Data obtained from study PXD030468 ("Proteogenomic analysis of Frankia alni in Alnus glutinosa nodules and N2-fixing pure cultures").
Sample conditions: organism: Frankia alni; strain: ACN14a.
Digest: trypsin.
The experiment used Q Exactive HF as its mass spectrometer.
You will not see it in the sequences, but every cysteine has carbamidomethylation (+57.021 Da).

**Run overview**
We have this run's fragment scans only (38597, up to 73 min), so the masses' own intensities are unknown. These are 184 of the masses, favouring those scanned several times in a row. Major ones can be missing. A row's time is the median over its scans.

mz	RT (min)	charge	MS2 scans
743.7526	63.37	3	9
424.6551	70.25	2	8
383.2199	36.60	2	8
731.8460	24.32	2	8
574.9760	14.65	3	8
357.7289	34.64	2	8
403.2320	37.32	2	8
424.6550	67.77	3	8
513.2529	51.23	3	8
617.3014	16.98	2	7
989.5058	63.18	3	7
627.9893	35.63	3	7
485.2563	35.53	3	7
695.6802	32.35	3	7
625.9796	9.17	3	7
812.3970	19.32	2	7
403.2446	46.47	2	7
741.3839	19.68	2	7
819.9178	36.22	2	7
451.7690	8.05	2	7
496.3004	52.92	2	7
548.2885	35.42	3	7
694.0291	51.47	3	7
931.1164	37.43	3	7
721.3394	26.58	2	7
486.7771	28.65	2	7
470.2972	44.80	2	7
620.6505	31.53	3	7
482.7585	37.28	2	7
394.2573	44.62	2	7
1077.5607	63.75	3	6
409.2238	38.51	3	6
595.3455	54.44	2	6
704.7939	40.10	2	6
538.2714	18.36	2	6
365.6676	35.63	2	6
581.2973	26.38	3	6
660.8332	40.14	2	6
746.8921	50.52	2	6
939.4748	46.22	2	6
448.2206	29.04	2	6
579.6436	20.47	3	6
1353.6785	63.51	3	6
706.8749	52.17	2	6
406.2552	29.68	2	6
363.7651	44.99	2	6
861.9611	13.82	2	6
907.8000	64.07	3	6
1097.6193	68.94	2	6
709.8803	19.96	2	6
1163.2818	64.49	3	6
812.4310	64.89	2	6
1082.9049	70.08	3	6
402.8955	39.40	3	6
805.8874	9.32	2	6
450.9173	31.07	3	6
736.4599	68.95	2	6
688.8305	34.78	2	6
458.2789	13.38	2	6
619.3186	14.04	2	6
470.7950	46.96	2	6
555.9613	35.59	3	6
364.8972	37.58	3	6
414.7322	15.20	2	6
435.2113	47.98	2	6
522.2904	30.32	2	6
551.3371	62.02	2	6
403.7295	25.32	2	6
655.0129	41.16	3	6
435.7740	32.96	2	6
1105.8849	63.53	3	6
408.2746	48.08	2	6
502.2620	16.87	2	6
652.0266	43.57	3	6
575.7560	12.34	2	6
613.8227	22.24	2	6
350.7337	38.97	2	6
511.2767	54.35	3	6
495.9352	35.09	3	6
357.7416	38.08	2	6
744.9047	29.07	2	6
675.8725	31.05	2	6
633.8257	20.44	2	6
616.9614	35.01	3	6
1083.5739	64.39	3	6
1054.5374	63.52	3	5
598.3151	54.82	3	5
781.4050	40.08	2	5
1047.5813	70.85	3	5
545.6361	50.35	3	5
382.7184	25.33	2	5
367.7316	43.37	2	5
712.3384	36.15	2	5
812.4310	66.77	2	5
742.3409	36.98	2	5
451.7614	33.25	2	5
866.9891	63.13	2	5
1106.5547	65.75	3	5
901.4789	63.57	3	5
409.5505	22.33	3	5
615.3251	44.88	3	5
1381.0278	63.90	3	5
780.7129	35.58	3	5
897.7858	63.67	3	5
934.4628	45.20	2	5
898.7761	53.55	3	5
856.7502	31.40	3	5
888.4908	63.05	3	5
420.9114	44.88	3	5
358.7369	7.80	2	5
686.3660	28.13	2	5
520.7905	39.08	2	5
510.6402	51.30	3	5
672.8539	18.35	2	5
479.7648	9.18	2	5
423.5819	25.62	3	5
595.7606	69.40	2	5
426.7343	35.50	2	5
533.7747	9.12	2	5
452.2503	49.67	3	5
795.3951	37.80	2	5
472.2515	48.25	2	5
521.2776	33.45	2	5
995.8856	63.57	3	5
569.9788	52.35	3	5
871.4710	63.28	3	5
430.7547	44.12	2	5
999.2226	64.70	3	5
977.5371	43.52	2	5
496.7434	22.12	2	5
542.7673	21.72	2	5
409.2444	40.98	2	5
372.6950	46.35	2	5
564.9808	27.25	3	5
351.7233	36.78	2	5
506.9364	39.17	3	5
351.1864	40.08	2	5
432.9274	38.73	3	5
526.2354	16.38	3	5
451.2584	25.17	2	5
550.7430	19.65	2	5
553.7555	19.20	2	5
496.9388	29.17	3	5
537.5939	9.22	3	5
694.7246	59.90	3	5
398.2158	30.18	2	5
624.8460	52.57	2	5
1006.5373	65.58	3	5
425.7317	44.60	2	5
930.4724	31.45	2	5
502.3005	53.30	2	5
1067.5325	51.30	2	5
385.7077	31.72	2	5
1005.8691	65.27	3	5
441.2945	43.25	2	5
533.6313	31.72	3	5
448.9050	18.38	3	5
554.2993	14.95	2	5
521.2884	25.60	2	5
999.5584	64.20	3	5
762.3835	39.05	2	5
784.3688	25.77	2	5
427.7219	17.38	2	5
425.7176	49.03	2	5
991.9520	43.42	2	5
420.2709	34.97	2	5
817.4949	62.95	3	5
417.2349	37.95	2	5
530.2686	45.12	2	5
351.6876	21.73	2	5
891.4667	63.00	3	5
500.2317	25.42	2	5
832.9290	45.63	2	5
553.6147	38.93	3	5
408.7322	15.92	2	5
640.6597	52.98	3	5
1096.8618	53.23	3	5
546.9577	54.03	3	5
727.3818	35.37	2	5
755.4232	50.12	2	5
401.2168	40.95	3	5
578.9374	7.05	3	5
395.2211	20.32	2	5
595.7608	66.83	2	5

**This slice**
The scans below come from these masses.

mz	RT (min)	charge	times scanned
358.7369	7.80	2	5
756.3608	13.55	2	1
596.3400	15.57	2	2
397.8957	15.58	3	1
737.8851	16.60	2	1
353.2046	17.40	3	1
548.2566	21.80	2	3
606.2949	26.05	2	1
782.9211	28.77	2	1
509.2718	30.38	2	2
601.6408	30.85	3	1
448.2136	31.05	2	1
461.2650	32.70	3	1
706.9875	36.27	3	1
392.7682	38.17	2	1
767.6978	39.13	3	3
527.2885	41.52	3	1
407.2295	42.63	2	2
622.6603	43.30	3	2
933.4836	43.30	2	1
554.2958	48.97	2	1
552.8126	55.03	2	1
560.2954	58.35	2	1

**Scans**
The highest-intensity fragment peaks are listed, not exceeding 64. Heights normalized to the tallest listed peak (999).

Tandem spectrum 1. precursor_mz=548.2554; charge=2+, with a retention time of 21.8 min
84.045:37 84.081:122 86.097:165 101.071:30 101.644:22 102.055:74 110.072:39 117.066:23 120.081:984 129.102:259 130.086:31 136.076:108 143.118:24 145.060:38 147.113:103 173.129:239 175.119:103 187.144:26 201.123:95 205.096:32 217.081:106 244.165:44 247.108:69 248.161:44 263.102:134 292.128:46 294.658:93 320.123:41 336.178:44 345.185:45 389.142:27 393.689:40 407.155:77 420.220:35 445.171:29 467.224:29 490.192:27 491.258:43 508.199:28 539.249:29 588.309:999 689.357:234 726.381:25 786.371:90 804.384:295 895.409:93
Assignments: y1 +R at 175.119, y3 +RC at 491.258, y4 +P at 588.309, y4 2+ at 294.658, y5 +T at 689.357, y5 2+ at 345.185, y6 +D at 804.384, b2 +FG at 205.096, b3 +S at 292.128, b4 +D at 407.155, b5 +T at 508.199, y5-H2O 2+ at 336.178, y6-H2O at 786.371, y6-H2O 2+ at 393.689, b4-H2O at 389.142, b5-H2O at 490.192, p-H2O 2+ at 539.249, int. GS-CO at 117.066, int. GS at 145.060, int. DT at 217.081, immonium F at 120.081
Candidate sequences:
1. FGSDTPRCR	0.95

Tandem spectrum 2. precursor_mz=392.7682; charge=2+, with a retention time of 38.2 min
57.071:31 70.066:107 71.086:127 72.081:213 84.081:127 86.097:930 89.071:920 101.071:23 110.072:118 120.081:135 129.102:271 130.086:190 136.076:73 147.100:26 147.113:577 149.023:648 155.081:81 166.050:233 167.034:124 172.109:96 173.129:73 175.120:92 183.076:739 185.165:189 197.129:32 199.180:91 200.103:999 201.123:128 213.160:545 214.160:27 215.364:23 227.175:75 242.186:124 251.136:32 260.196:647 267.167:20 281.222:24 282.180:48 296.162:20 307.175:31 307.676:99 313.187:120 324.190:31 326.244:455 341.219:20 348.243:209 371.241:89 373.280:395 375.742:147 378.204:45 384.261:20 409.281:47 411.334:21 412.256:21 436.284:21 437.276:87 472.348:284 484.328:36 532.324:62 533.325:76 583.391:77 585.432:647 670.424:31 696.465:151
Assignments: y1 +K at 147.113, y2 +L at 260.196, y3 +L at 373.280, y4 +V at 472.348, y5 +L at 585.432, b2 +AQ at 200.103, b3 +L at 313.187, b4 +V at 412.256, y1-H2O at 129.102, y1-NH3 at 130.086, y2-H2O at 242.186, y6-NH3 at 696.465, b2-NH3 at 183.076, b3-NH3 at 296.162, a2 at 172.109, a4 at 384.261, int. LV-CO at 185.165, int. LL-CO at 199.180, int. LV at 213.160, int. LL at 227.175, int. LVL at 326.244, int. QLV at 341.219, immonium V at 72.081, immonium K-NH3 at 84.081, immonium L/I at 86.097, immonium Q at 101.071
Candidate sequences:
1. AQLVLLK	0.25
2. AQLVIIK	0.25
3. AQIVILK	0.25
The I/L forms fit the peaks equally well.

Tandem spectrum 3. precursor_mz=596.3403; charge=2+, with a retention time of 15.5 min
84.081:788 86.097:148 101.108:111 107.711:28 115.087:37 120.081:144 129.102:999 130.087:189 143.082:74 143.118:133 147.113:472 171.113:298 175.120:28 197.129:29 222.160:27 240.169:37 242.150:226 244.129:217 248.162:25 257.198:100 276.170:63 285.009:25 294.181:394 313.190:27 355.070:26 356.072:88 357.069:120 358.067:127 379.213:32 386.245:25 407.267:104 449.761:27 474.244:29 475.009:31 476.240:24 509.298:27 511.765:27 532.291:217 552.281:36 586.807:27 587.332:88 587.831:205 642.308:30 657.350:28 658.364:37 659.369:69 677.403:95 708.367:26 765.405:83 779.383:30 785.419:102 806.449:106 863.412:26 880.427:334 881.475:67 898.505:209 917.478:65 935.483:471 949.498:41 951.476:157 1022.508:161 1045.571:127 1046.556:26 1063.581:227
Assignments: y1 +K at 147.113, y2 +F at 294.181, y3 +L at 407.267, y6 +GNV at 677.403, y7 +E at 806.449, y8 +E at 935.483, y9 +K at 1063.581, y9 2+ at 532.291, b2 +KK at 257.198, b3 +E at 386.245, b7 at 785.419, b8 +L at 898.505, b8 2+ at 449.761, b9 +F at 1045.571, y1-H2O at 129.102, y1-NH3 at 130.087, y2-H2O at 276.170, y8-H2O at 917.478, y9-NH3 at 1046.556, b2-NH3 at 240.169, b8-NH3 at 881.475, a1 at 101.108, p-H2O 2+ at 587.332, p-NH3 2+ at 587.831, immonium K-NH3 at 84.081, immonium L/I at 86.097, immonium F at 120.081
Candidate sequences:
1. KKEEGNVLFK	0.99

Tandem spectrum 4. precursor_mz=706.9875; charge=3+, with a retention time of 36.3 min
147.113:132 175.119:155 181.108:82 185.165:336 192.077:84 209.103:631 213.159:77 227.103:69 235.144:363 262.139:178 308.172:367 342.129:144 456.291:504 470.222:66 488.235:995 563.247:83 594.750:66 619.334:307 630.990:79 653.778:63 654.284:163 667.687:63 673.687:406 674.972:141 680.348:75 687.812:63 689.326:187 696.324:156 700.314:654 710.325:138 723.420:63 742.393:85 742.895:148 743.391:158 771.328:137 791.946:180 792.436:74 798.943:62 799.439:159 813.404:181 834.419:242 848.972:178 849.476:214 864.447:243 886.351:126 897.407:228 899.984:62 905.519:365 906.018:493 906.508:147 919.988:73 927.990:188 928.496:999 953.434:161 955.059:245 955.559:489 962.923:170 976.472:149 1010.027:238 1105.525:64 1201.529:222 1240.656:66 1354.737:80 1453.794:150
Assignments: y1 +K at 147.113, y2 +D at 262.139, y4 +PE at 488.235, y6 +PD at 700.314, y7 +I at 813.404, y8 +Y at 976.472, y9 +E at 1105.525, b4 at 470.222, b6 +WD at 771.328, b7 +D at 886.351, b10 2+ +KEY at 653.778, b11 2+ +I at 710.325, b4-NH3 2+ at 227.103, b9-H2O 2+ at 563.247, int. PED at 342.129
Candidate sequences:
1. KPEDWDDKEYIPDPEDK	0.99

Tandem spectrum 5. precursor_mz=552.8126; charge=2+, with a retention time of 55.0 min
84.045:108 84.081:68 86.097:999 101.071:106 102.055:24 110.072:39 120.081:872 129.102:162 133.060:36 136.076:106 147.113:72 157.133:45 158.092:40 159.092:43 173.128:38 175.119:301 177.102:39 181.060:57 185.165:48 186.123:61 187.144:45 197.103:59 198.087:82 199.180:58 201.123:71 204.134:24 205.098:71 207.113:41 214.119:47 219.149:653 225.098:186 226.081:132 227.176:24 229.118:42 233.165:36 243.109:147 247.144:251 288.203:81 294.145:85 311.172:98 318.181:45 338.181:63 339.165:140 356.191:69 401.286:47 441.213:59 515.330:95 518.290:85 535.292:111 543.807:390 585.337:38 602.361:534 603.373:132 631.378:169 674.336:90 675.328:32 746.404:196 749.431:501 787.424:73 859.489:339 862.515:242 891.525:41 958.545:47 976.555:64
Assignments: y1 +R at 175.119, y2 +I at 288.203, y3 +L at 401.286, y4 +N at 515.330, y5 +S at 602.361, y6 +F at 749.431, y7 +L at 862.515, y8 +N at 976.555, b2 +QN at 243.109, b3 +L at 356.191, y1-NH3 at 158.092, y5-NH3 at 585.337, y8-H2O at 958.545, b2-H2O at 225.098, b2-NH3 at 226.081, b3-H2O at 338.181, b3-NH3 at 339.165, a1 at 101.071, p-H2O 2+ at 543.807, int. LI-CO at 199.180, int. LI at 227.176, immonium Q-NH3 at 84.045, immonium L/I at 86.097, immonium F at 120.081
Candidate sequences:
1. QNLFSNLIR	0.99

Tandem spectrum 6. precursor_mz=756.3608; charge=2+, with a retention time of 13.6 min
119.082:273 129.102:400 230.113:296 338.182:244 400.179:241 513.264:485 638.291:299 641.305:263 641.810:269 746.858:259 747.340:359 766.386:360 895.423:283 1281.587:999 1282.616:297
Assignments: y2 +YR at 338.182, y5 +NGE at 638.291, y6 +K at 766.386, y7 +E at 895.423, y11 at 1281.587, y11 2+ at 641.305, b2 +TQ at 230.113, p-H2O 2+ at 746.858, p-NH3 2+ at 747.340, y11 2+ M+1 at 641.810
Candidate sequences:
1. TQSGELEKNGEYR selected as M+1	0.90

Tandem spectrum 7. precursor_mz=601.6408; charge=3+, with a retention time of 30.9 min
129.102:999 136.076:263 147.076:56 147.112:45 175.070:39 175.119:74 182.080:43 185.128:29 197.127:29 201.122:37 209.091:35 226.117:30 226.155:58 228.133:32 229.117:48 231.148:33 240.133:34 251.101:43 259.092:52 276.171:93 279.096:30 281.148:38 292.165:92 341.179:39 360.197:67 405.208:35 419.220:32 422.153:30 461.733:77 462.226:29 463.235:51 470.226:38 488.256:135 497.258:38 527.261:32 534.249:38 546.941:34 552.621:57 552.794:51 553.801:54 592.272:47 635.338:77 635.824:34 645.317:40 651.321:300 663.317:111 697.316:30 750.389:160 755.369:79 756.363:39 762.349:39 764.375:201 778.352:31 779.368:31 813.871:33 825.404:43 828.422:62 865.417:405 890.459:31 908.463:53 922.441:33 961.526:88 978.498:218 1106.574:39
Assignments: no ion series assigned
Candidate sequences: unidentified

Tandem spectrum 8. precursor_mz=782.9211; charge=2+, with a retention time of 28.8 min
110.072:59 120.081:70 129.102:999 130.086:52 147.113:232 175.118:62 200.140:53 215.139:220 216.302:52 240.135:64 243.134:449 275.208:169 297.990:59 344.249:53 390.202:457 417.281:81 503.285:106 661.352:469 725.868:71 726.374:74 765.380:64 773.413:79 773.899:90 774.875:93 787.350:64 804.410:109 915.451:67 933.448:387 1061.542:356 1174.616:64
Assignments: no ion series assigned
Candidate sequences: not identified

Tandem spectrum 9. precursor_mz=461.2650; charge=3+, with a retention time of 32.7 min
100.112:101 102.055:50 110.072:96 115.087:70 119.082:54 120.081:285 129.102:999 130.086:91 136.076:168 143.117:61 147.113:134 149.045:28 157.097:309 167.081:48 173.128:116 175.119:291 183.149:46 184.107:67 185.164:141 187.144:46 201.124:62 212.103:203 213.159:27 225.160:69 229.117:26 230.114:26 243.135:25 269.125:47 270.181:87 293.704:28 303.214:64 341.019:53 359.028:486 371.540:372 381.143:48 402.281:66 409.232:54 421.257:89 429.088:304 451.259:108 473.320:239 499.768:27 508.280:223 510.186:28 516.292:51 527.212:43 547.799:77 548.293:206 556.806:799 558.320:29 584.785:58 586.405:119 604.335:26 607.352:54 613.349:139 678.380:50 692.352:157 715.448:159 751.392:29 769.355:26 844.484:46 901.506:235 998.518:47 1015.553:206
Assignments: y1 +R at 175.119, y2 +K at 303.214, y3 +V at 402.281, y4 +A at 473.320, y5 +I at 586.405, y5 2+ at 293.704, y6 +E at 715.448, y7 +E at 844.484, y8 +G at 901.506, y8 2+ at 451.259, y9 +N at 1015.553, y9 2+ at 508.280, y10 2+ +P at 556.806, y10 3+ at 371.540, y11 2+ +L at 613.349, y11 3+ at 409.232, b2 +GV at 157.097, b3 +L at 270.181, b12 2+ at 604.335, y9-NH3 at 998.518, y9-NH3 2+ at 499.768, y10-H2O 2+ at 547.799, y10-NH3 2+ at 548.293, a2 at 129.102, int. PN-CO at 184.107, int. VL-CO at 185.164, int. PN at 212.103, int. VL at 213.159, int. EI at 243.135, int. PNG at 269.125, int. PNGEE at 527.212, immonium E at 102.055
Candidate sequences:
1. GVLPNGEEIAVKR	0.99

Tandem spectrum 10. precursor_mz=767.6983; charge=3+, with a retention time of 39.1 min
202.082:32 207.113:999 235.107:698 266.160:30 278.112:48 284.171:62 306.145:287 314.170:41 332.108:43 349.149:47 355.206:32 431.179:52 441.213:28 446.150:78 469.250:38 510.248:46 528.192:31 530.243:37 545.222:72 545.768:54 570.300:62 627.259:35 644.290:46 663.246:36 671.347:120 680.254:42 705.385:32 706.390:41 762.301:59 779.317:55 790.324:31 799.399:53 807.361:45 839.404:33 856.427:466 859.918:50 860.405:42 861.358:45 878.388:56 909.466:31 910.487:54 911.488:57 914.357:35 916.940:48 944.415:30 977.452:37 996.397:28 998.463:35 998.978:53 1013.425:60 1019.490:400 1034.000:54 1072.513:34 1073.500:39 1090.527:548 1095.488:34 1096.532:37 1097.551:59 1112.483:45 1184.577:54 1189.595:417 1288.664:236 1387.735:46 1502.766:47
Assignments: no ion series assigned
Candidate sequences: unknown

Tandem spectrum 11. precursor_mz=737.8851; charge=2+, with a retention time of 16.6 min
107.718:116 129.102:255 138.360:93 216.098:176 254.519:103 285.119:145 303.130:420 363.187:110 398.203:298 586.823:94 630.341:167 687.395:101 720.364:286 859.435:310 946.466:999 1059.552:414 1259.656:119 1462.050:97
Assignments: y7 at 687.395, y9 +GD at 859.435, y10 +S at 946.466, y11 +I at 1059.552, y12 2+ +L at 586.823, y13 +S at 1259.656, y13 2+ at 630.341, b2 +TN at 216.098, b3 +S at 303.130, b3-H2O at 285.119, b4-H2O at 398.203
Candidate sequences:
1. TNSLISGDNKGAAAR	0.90

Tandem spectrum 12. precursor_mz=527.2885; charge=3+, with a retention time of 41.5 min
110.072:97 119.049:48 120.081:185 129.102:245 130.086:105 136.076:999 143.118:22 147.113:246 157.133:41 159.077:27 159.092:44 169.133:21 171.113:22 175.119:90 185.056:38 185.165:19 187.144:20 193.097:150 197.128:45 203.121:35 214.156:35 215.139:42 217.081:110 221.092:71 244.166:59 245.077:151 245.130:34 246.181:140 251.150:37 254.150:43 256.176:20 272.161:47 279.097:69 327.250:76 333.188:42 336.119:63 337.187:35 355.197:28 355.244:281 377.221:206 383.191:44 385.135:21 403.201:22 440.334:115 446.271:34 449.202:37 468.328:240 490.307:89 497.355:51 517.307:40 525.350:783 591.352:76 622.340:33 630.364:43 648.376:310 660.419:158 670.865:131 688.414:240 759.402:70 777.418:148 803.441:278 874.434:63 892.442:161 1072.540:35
Assignments: y1 +K at 147.113, y2 +V at 246.181, y3 +M at 377.221, y4 +I at 490.307, y5 +T at 591.352, y6 +G at 648.376, y7 +E at 777.418, y8 +D at 892.442, b2 +RV at 256.176, b3 +V at 355.244, b4 +I at 468.328, b5 +G at 525.350, b6 +Y at 688.414, b7 +D at 803.441, y1-H2O at 129.102, y1-NH3 at 130.086, y6-H2O at 630.364, y7-H2O at 759.402, y8-H2O at 874.434, b2-NH3 2+ at 120.081, b10-H2O at 1072.540, a3 at 327.250, a4 at 440.334, a5 at 497.355, a6 at 660.419, int. IG-CO at 143.118, int. GT at 159.077, int. IG at 171.113, int. TI-CO at 187.144, int. GY-CO at 193.097, int. TI-H2O at 197.128, int. TI at 215.139, int. DE-CO at 217.081, int. GY at 221.092, int. DE at 245.077, int. IM at 245.130, int. GTI-H2O at 254.150, int. GTI at 272.161, int. YD at 279.097, int. GYD at 336.119, int. GTIM at 403.201, int. IGYD at 449.202, immonium Y at 136.076
Candidate sequences:
1. RVVIGYDEGTIMVK	0.99

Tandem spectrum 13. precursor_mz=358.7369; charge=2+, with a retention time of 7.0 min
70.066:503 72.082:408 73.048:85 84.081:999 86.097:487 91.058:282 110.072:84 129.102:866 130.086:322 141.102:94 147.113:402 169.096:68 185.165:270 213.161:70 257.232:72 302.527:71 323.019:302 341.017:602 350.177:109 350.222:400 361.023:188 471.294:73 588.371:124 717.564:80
Assignments: no ion series assigned
Candidate sequences: no reliable match

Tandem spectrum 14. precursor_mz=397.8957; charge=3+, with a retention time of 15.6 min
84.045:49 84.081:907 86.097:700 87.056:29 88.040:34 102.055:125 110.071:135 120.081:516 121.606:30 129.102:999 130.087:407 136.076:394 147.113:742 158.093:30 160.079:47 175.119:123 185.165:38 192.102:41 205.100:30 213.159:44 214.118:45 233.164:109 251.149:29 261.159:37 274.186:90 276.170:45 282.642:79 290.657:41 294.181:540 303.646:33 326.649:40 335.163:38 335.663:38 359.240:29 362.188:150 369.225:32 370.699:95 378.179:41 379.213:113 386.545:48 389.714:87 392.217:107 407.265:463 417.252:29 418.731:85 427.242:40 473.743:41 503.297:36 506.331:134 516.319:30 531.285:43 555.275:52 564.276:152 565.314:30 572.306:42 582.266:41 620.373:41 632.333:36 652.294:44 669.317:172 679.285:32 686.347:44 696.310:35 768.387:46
Same neutral mass as scan 3, at another charge and at about the same time. Shared peaks include scan 3's y1, y2 and y3.
Assignments: y1 +K at 147.113, y2 +F at 294.181, y3 +L at 407.265, y4 +V at 506.331, y5 +N at 620.373, b2 2+ +KK at 129.102, b5 +EEG at 572.306, b6 +N at 686.347, y1-NH3 at 130.087, y2-H2O at 276.170, b5-NH3 at 555.275, b6-NH3 at 669.317, b6-NH3 2+ at 335.163, b7-NH3 at 768.387, p-NH3 3+ at 392.217, int. VL-CO at 185.165, int. VL at 213.159, int. NV at 214.118, int. LF-CO at 233.164, int. LF at 261.159, immonium E-H2O at 84.045, immonium K-NH3 at 84.081, immonium L/I at 86.097, immonium N at 87.056, immonium E at 102.055, immonium F at 120.081
Candidate sequences:
1. KKEEGNVLFK	0.99

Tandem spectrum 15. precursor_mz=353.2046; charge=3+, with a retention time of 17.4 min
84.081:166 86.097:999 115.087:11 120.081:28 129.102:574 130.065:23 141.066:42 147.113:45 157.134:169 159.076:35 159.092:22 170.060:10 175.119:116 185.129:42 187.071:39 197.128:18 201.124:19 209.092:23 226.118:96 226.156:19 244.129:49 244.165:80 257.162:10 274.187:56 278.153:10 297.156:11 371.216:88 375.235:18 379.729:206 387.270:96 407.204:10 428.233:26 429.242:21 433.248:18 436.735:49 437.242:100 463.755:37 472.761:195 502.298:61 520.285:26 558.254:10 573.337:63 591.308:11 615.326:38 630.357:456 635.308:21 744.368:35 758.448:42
Assignments: y1 +R at 175.119, y2 +V at 274.187, y3 +I at 387.270, y4 +D at 502.298, y5 +A at 573.337, y6 +G at 630.357, y7 +K at 758.448, y7 2+ at 379.729, y8 2+ +D at 437.242, y9 2+ +A at 472.761, b2 +IA at 185.129, y2-NH3 at 257.162, y7-NH3 2+ at 371.216, y8-H2O 2+ at 428.233, y9-H2O 2+ at 463.755, a2 at 157.134, int. AD-CO at 159.076, int. AD at 187.071, int. DK at 244.129, immonium K-NH3 at 84.081, immonium L/I at 86.097
Candidate sequences:
1. IADKGADIVR	0.99

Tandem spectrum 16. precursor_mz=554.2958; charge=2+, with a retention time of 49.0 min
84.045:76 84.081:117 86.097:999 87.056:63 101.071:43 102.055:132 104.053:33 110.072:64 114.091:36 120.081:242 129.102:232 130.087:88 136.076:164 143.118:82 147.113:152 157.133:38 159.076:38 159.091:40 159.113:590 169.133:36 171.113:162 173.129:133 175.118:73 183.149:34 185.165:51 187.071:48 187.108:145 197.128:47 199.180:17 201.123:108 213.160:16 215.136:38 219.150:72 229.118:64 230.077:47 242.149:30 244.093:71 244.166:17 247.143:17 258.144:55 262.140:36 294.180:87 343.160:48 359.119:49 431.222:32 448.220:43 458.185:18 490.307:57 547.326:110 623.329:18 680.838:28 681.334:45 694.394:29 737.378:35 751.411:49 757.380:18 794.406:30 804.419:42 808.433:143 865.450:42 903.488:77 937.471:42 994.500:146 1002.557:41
Assignments: y1 +K at 147.113, y2 +F at 294.180, y4 +PV at 490.307, y5 +G at 547.326, y6 +F at 694.394, y7 +G at 751.411, y8 +G at 808.433, y9 +E at 937.471, y10 +G at 994.500, b2 +LG at 171.113, y1-H2O at 129.102, y1-NH3 at 130.087, a2 at 143.118, int. GE-CO at 159.076, int. PV-CO at 169.133, int. GE at 187.071, int. PV at 197.128, int. VF-CO at 219.150, int. GEG at 244.093, int. VF at 247.143, immonium E-H2O at 84.045, immonium K-NH3 at 84.081, immonium L/I at 86.097, immonium E at 102.055, immonium F at 120.081
Candidate sequences:
1. LGEGGFGPVFK	0.95

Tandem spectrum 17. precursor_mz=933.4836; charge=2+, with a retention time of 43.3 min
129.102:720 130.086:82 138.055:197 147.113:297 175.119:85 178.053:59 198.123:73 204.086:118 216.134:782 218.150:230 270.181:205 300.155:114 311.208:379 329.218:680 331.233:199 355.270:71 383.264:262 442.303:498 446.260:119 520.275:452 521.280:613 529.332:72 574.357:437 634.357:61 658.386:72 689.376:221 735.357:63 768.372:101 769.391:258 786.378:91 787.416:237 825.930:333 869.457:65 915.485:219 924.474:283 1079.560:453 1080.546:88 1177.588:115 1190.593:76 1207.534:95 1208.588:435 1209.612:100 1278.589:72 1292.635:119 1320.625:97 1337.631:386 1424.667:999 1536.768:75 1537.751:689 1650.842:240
Assignments: y1 +K at 147.113, y2 +A at 218.150, y3 +L at 331.233, y4 +D at 446.260, y5 +K at 574.357, y6 +D at 689.376, y9 +FGW at 1079.560, y10 +E at 1208.588, y11 +E at 1337.631, y12 +S at 1424.667, y13 +L at 1537.751, y13 2+ at 769.391, y14 +I at 1650.842, y14 2+ at 825.930, b2 +SK at 216.134, b3 +I at 329.218, b4 +L at 442.303, b5 +S at 529.332, b6 +E at 658.386, b7 +E at 787.416, b10 +FGW at 1177.588, b11 +D at 1292.635, b13 2+ +KD at 768.372, y1-H2O at 129.102, y1-NH3 at 130.086, y10-H2O at 1190.593, y11-NH3 at 1320.625, b2-H2O at 198.123, b3-H2O at 311.208, p-H2O 2+ at 924.474, int. DLA at 300.155, int. KIL at 355.270
Candidate sequences:
1. SKILSEEFGWDKDLAK	0.99

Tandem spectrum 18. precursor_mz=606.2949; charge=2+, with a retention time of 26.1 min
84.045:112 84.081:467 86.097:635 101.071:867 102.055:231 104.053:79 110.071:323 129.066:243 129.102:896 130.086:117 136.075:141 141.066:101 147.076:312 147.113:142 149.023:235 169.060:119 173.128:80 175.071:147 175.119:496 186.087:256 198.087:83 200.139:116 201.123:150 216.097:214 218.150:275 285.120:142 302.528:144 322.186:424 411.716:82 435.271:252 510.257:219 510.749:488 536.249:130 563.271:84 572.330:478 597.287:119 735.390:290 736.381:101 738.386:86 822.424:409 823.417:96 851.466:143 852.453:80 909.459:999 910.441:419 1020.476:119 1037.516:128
Assignments: y1 +R at 175.119, y2 +F at 322.186, y3 +L at 435.271, y4 +H at 572.330, y5 +Y at 735.390, y6 +S at 822.424, y6 2+ at 411.716, y7 +S at 909.459, y8 +Q at 1037.516, b2 +SS at 175.071, y8-H2O 2+ at 510.257, y8-NH3 2+ at 510.749, b3-H2O at 285.120, a2 at 147.076, p-H2O 2+ at 597.287, int. SQ-H2O at 198.087, int. SQ at 216.097, immonium Q-NH3 at 84.045, immonium L/I at 86.097, immonium Q at 101.071, immonium H at 110.071, immonium Y at 136.075
Candidate sequences:
1. SSQSSYHLFR	0.99

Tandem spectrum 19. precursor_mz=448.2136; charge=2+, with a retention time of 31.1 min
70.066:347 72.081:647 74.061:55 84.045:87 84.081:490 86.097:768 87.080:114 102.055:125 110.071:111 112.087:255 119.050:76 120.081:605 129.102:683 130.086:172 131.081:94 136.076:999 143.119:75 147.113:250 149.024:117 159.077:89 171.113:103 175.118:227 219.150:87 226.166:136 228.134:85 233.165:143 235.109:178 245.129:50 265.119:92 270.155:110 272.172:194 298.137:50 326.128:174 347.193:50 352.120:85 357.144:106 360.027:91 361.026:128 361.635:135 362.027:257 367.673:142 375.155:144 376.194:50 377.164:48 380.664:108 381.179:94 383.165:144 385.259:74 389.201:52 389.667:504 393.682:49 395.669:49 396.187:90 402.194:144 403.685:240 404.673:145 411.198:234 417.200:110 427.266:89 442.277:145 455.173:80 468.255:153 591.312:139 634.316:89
Assignments: no ion series assigned
Candidate sequences: no confident match

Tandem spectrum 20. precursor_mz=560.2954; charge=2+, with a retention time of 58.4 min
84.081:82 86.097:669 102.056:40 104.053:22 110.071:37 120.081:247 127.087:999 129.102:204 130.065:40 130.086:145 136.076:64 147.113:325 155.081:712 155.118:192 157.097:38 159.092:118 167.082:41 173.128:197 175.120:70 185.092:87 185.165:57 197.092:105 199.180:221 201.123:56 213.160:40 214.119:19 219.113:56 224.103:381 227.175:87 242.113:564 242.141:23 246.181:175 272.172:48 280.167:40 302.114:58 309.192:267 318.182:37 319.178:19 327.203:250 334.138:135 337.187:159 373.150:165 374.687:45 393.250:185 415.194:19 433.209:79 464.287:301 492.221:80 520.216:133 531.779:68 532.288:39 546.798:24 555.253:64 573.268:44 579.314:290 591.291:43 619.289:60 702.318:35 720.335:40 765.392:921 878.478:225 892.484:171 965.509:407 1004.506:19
Assignments: y1 +K at 147.113, y2 +V at 246.181, y3 +F at 393.250, y4 +A at 464.287, y5 +D at 579.314, y6 +W at 765.392, y7 +I at 878.478, y8 +S at 965.509, y9 2+ +P at 531.779, b2 +GP at 155.081, b3 +S at 242.113, y1-H2O at 129.102, y1-NH3 at 130.086, y6-NH3 2+ at 374.687, b3-H2O at 224.103, b4-H2O at 337.187, a2 at 127.087, a3 at 214.119, int. PS-CO at 157.097, int. PS-H2O at 167.082, int. SI-CO at 173.128, int. PS at 185.092, int. SI at 201.123, int. AF at 219.113, int. WD at 302.114, int. AFV at 318.182, int. DAF at 334.138, int. WDA at 373.150, int. IWD at 415.194, int. DAFV at 433.209, int. WDAF at 520.216, immonium K-NH3 at 84.081, immonium L/I at 86.097, immonium F at 120.081, immonium W at 159.092
Candidate sequences:
1. GPSIWDAFVK	0.99

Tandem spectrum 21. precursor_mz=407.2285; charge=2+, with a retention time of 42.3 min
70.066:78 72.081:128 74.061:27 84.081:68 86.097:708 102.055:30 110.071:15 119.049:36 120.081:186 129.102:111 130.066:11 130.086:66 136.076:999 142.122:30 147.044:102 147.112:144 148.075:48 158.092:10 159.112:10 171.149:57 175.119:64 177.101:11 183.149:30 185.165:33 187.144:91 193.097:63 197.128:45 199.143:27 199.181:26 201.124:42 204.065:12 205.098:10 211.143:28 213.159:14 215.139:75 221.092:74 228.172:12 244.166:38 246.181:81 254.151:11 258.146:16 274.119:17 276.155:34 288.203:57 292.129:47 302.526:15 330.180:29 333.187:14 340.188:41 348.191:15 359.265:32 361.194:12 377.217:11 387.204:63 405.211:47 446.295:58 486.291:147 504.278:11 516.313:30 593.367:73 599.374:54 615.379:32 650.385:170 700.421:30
Assignments: y1 +K at 147.112, y2 +V at 246.181, y3 +L at 359.265, y4 +S at 446.295, y5 +F at 593.367, y6 +G at 650.385, b2 +YG at 221.092, y1-H2O at 129.102, y1-NH3 at 130.086, y2-H2O at 228.172, y4-NH3 2+ at 215.139, a2 at 193.097, int. GF-CO at 177.101, int. LV-CO at 185.165, int. SL at 201.124, int. GF at 205.098, int. LV at 213.159, int. GFS-H2O at 274.119, int. GFS at 292.129, int. FSL-H2O at 330.180, int. FSL at 348.191, int. GFSL at 405.211, immonium V at 72.081, immonium K-NH3 at 84.081, immonium L/I at 86.097, immonium F at 120.081, immonium Y at 136.076
Candidate sequences:
1. YGFSLVK	0.95

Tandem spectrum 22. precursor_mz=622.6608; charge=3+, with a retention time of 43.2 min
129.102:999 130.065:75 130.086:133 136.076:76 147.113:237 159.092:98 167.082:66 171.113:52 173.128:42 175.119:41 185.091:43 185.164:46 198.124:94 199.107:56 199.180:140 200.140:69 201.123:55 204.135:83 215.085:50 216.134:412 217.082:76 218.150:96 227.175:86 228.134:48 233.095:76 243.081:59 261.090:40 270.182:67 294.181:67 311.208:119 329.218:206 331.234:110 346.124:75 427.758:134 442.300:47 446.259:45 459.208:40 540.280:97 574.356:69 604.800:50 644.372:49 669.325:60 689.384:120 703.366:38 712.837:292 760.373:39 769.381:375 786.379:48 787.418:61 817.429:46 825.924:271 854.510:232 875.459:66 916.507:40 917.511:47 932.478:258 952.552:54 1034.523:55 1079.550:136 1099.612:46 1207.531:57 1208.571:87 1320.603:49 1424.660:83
Same neutral mass as scan 17, at another charge and at about the same time. Recurring here: that scan's y3, y4, y5, y6, y9, y12, y13 2+ and y14 2+.
Assignments: y1 +K at 147.113, y2 +A at 218.150, y3 +L at 331.234, y4 +D at 446.259, y5 +K at 574.356, y6 +D at 689.384, y7 +W at 875.459, y8 +G at 932.478, y9 +F at 1079.550, y9 2+ at 540.280, y10 2+ +E at 604.800, y11 2+ +E at 669.325, y12 +S at 1424.660, y12 2+ at 712.837, y13 2+ +L at 769.381, y14 2+ +I at 825.924, b2 +SK at 216.134, b3 +I at 329.218, b4 +L at 442.300, b7 +SEE at 787.418, y1-H2O at 129.102, y1-NH3 at 130.086, y2-H2O at 200.140, y2-NH3 at 201.123, y11-NH3 at 1320.603, y13-H2O 2+ at 760.373, b2-H2O at 198.124, b2-NH3 at 199.107, b3-H2O at 311.208, int. IL-CO at 199.180, int. SE at 217.082, int. IL at 227.175, int. SEE at 346.124, int. LSEE at 459.208, immonium W at 159.092
Candidate sequences:
1. SKILSEEFGWDKDLAK	0.99

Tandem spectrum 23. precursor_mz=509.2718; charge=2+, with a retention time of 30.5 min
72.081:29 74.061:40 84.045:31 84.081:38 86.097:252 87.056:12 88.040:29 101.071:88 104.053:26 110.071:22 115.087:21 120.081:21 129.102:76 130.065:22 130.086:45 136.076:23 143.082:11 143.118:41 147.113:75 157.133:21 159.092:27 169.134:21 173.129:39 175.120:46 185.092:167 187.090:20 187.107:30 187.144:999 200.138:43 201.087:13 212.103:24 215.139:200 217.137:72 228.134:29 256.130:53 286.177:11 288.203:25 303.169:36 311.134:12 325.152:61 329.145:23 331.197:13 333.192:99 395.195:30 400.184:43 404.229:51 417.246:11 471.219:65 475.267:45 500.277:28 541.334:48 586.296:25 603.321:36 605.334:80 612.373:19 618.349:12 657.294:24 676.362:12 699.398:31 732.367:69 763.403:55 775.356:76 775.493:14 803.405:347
Assignments: y1 +K at 147.113, y2 +W at 333.192, y3 +A at 404.229, y4 +A at 475.267, y5 +Q at 603.321, y6 +E at 732.367, y7 +A at 803.405, b2 +TL at 215.139, b3 +A at 286.177, y1-H2O at 129.102, y1-NH3 at 130.086, y5-NH3 at 586.296, a1 at 74.061, a2 at 187.144, int. AA-CO at 115.087, int. AA at 143.082, int. AE at 201.087, int. AEQ-H2O at 311.134, int. AEQ at 329.145, int. AEQA at 400.184, immonium E-H2O at 84.045, immonium K-NH3 at 84.081, immonium L/I at 86.097, immonium Q at 101.071, immonium W at 159.092
Candidate sequences:
1. TLAEQAAWK	0.99

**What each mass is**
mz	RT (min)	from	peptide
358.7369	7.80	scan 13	unknown
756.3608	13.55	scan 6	TQSGELEKNGEYR selected as M+1
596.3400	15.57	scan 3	KKEEGNVLFK
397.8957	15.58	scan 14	KKEEGNVLFK
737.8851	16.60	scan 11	TNSLISGDNKGAAAR
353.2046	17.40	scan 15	IADKGADIVR
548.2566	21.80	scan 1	FGSDTPRCR
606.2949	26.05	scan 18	SSQSSYHLFR
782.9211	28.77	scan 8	unknown
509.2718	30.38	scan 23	TLAEQAAWK
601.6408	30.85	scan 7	unknown
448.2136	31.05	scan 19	unknown
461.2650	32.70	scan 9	GVLPNGEEIAVKR
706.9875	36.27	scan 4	KPEDWDDKEYIPDPEDK
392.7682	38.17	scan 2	AQLVLLK (only a guess)
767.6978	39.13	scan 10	unknown
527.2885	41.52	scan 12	RVVIGYDEGTIMVK
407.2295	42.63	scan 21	YGFSLVK
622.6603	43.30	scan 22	SKILSEEFGWDKDLAK
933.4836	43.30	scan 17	SKILSEEFGWDKDLAK
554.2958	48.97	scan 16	LGEGGFGPVFK
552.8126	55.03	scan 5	QNLFSNLIR
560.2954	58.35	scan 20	GPSIWDAFVK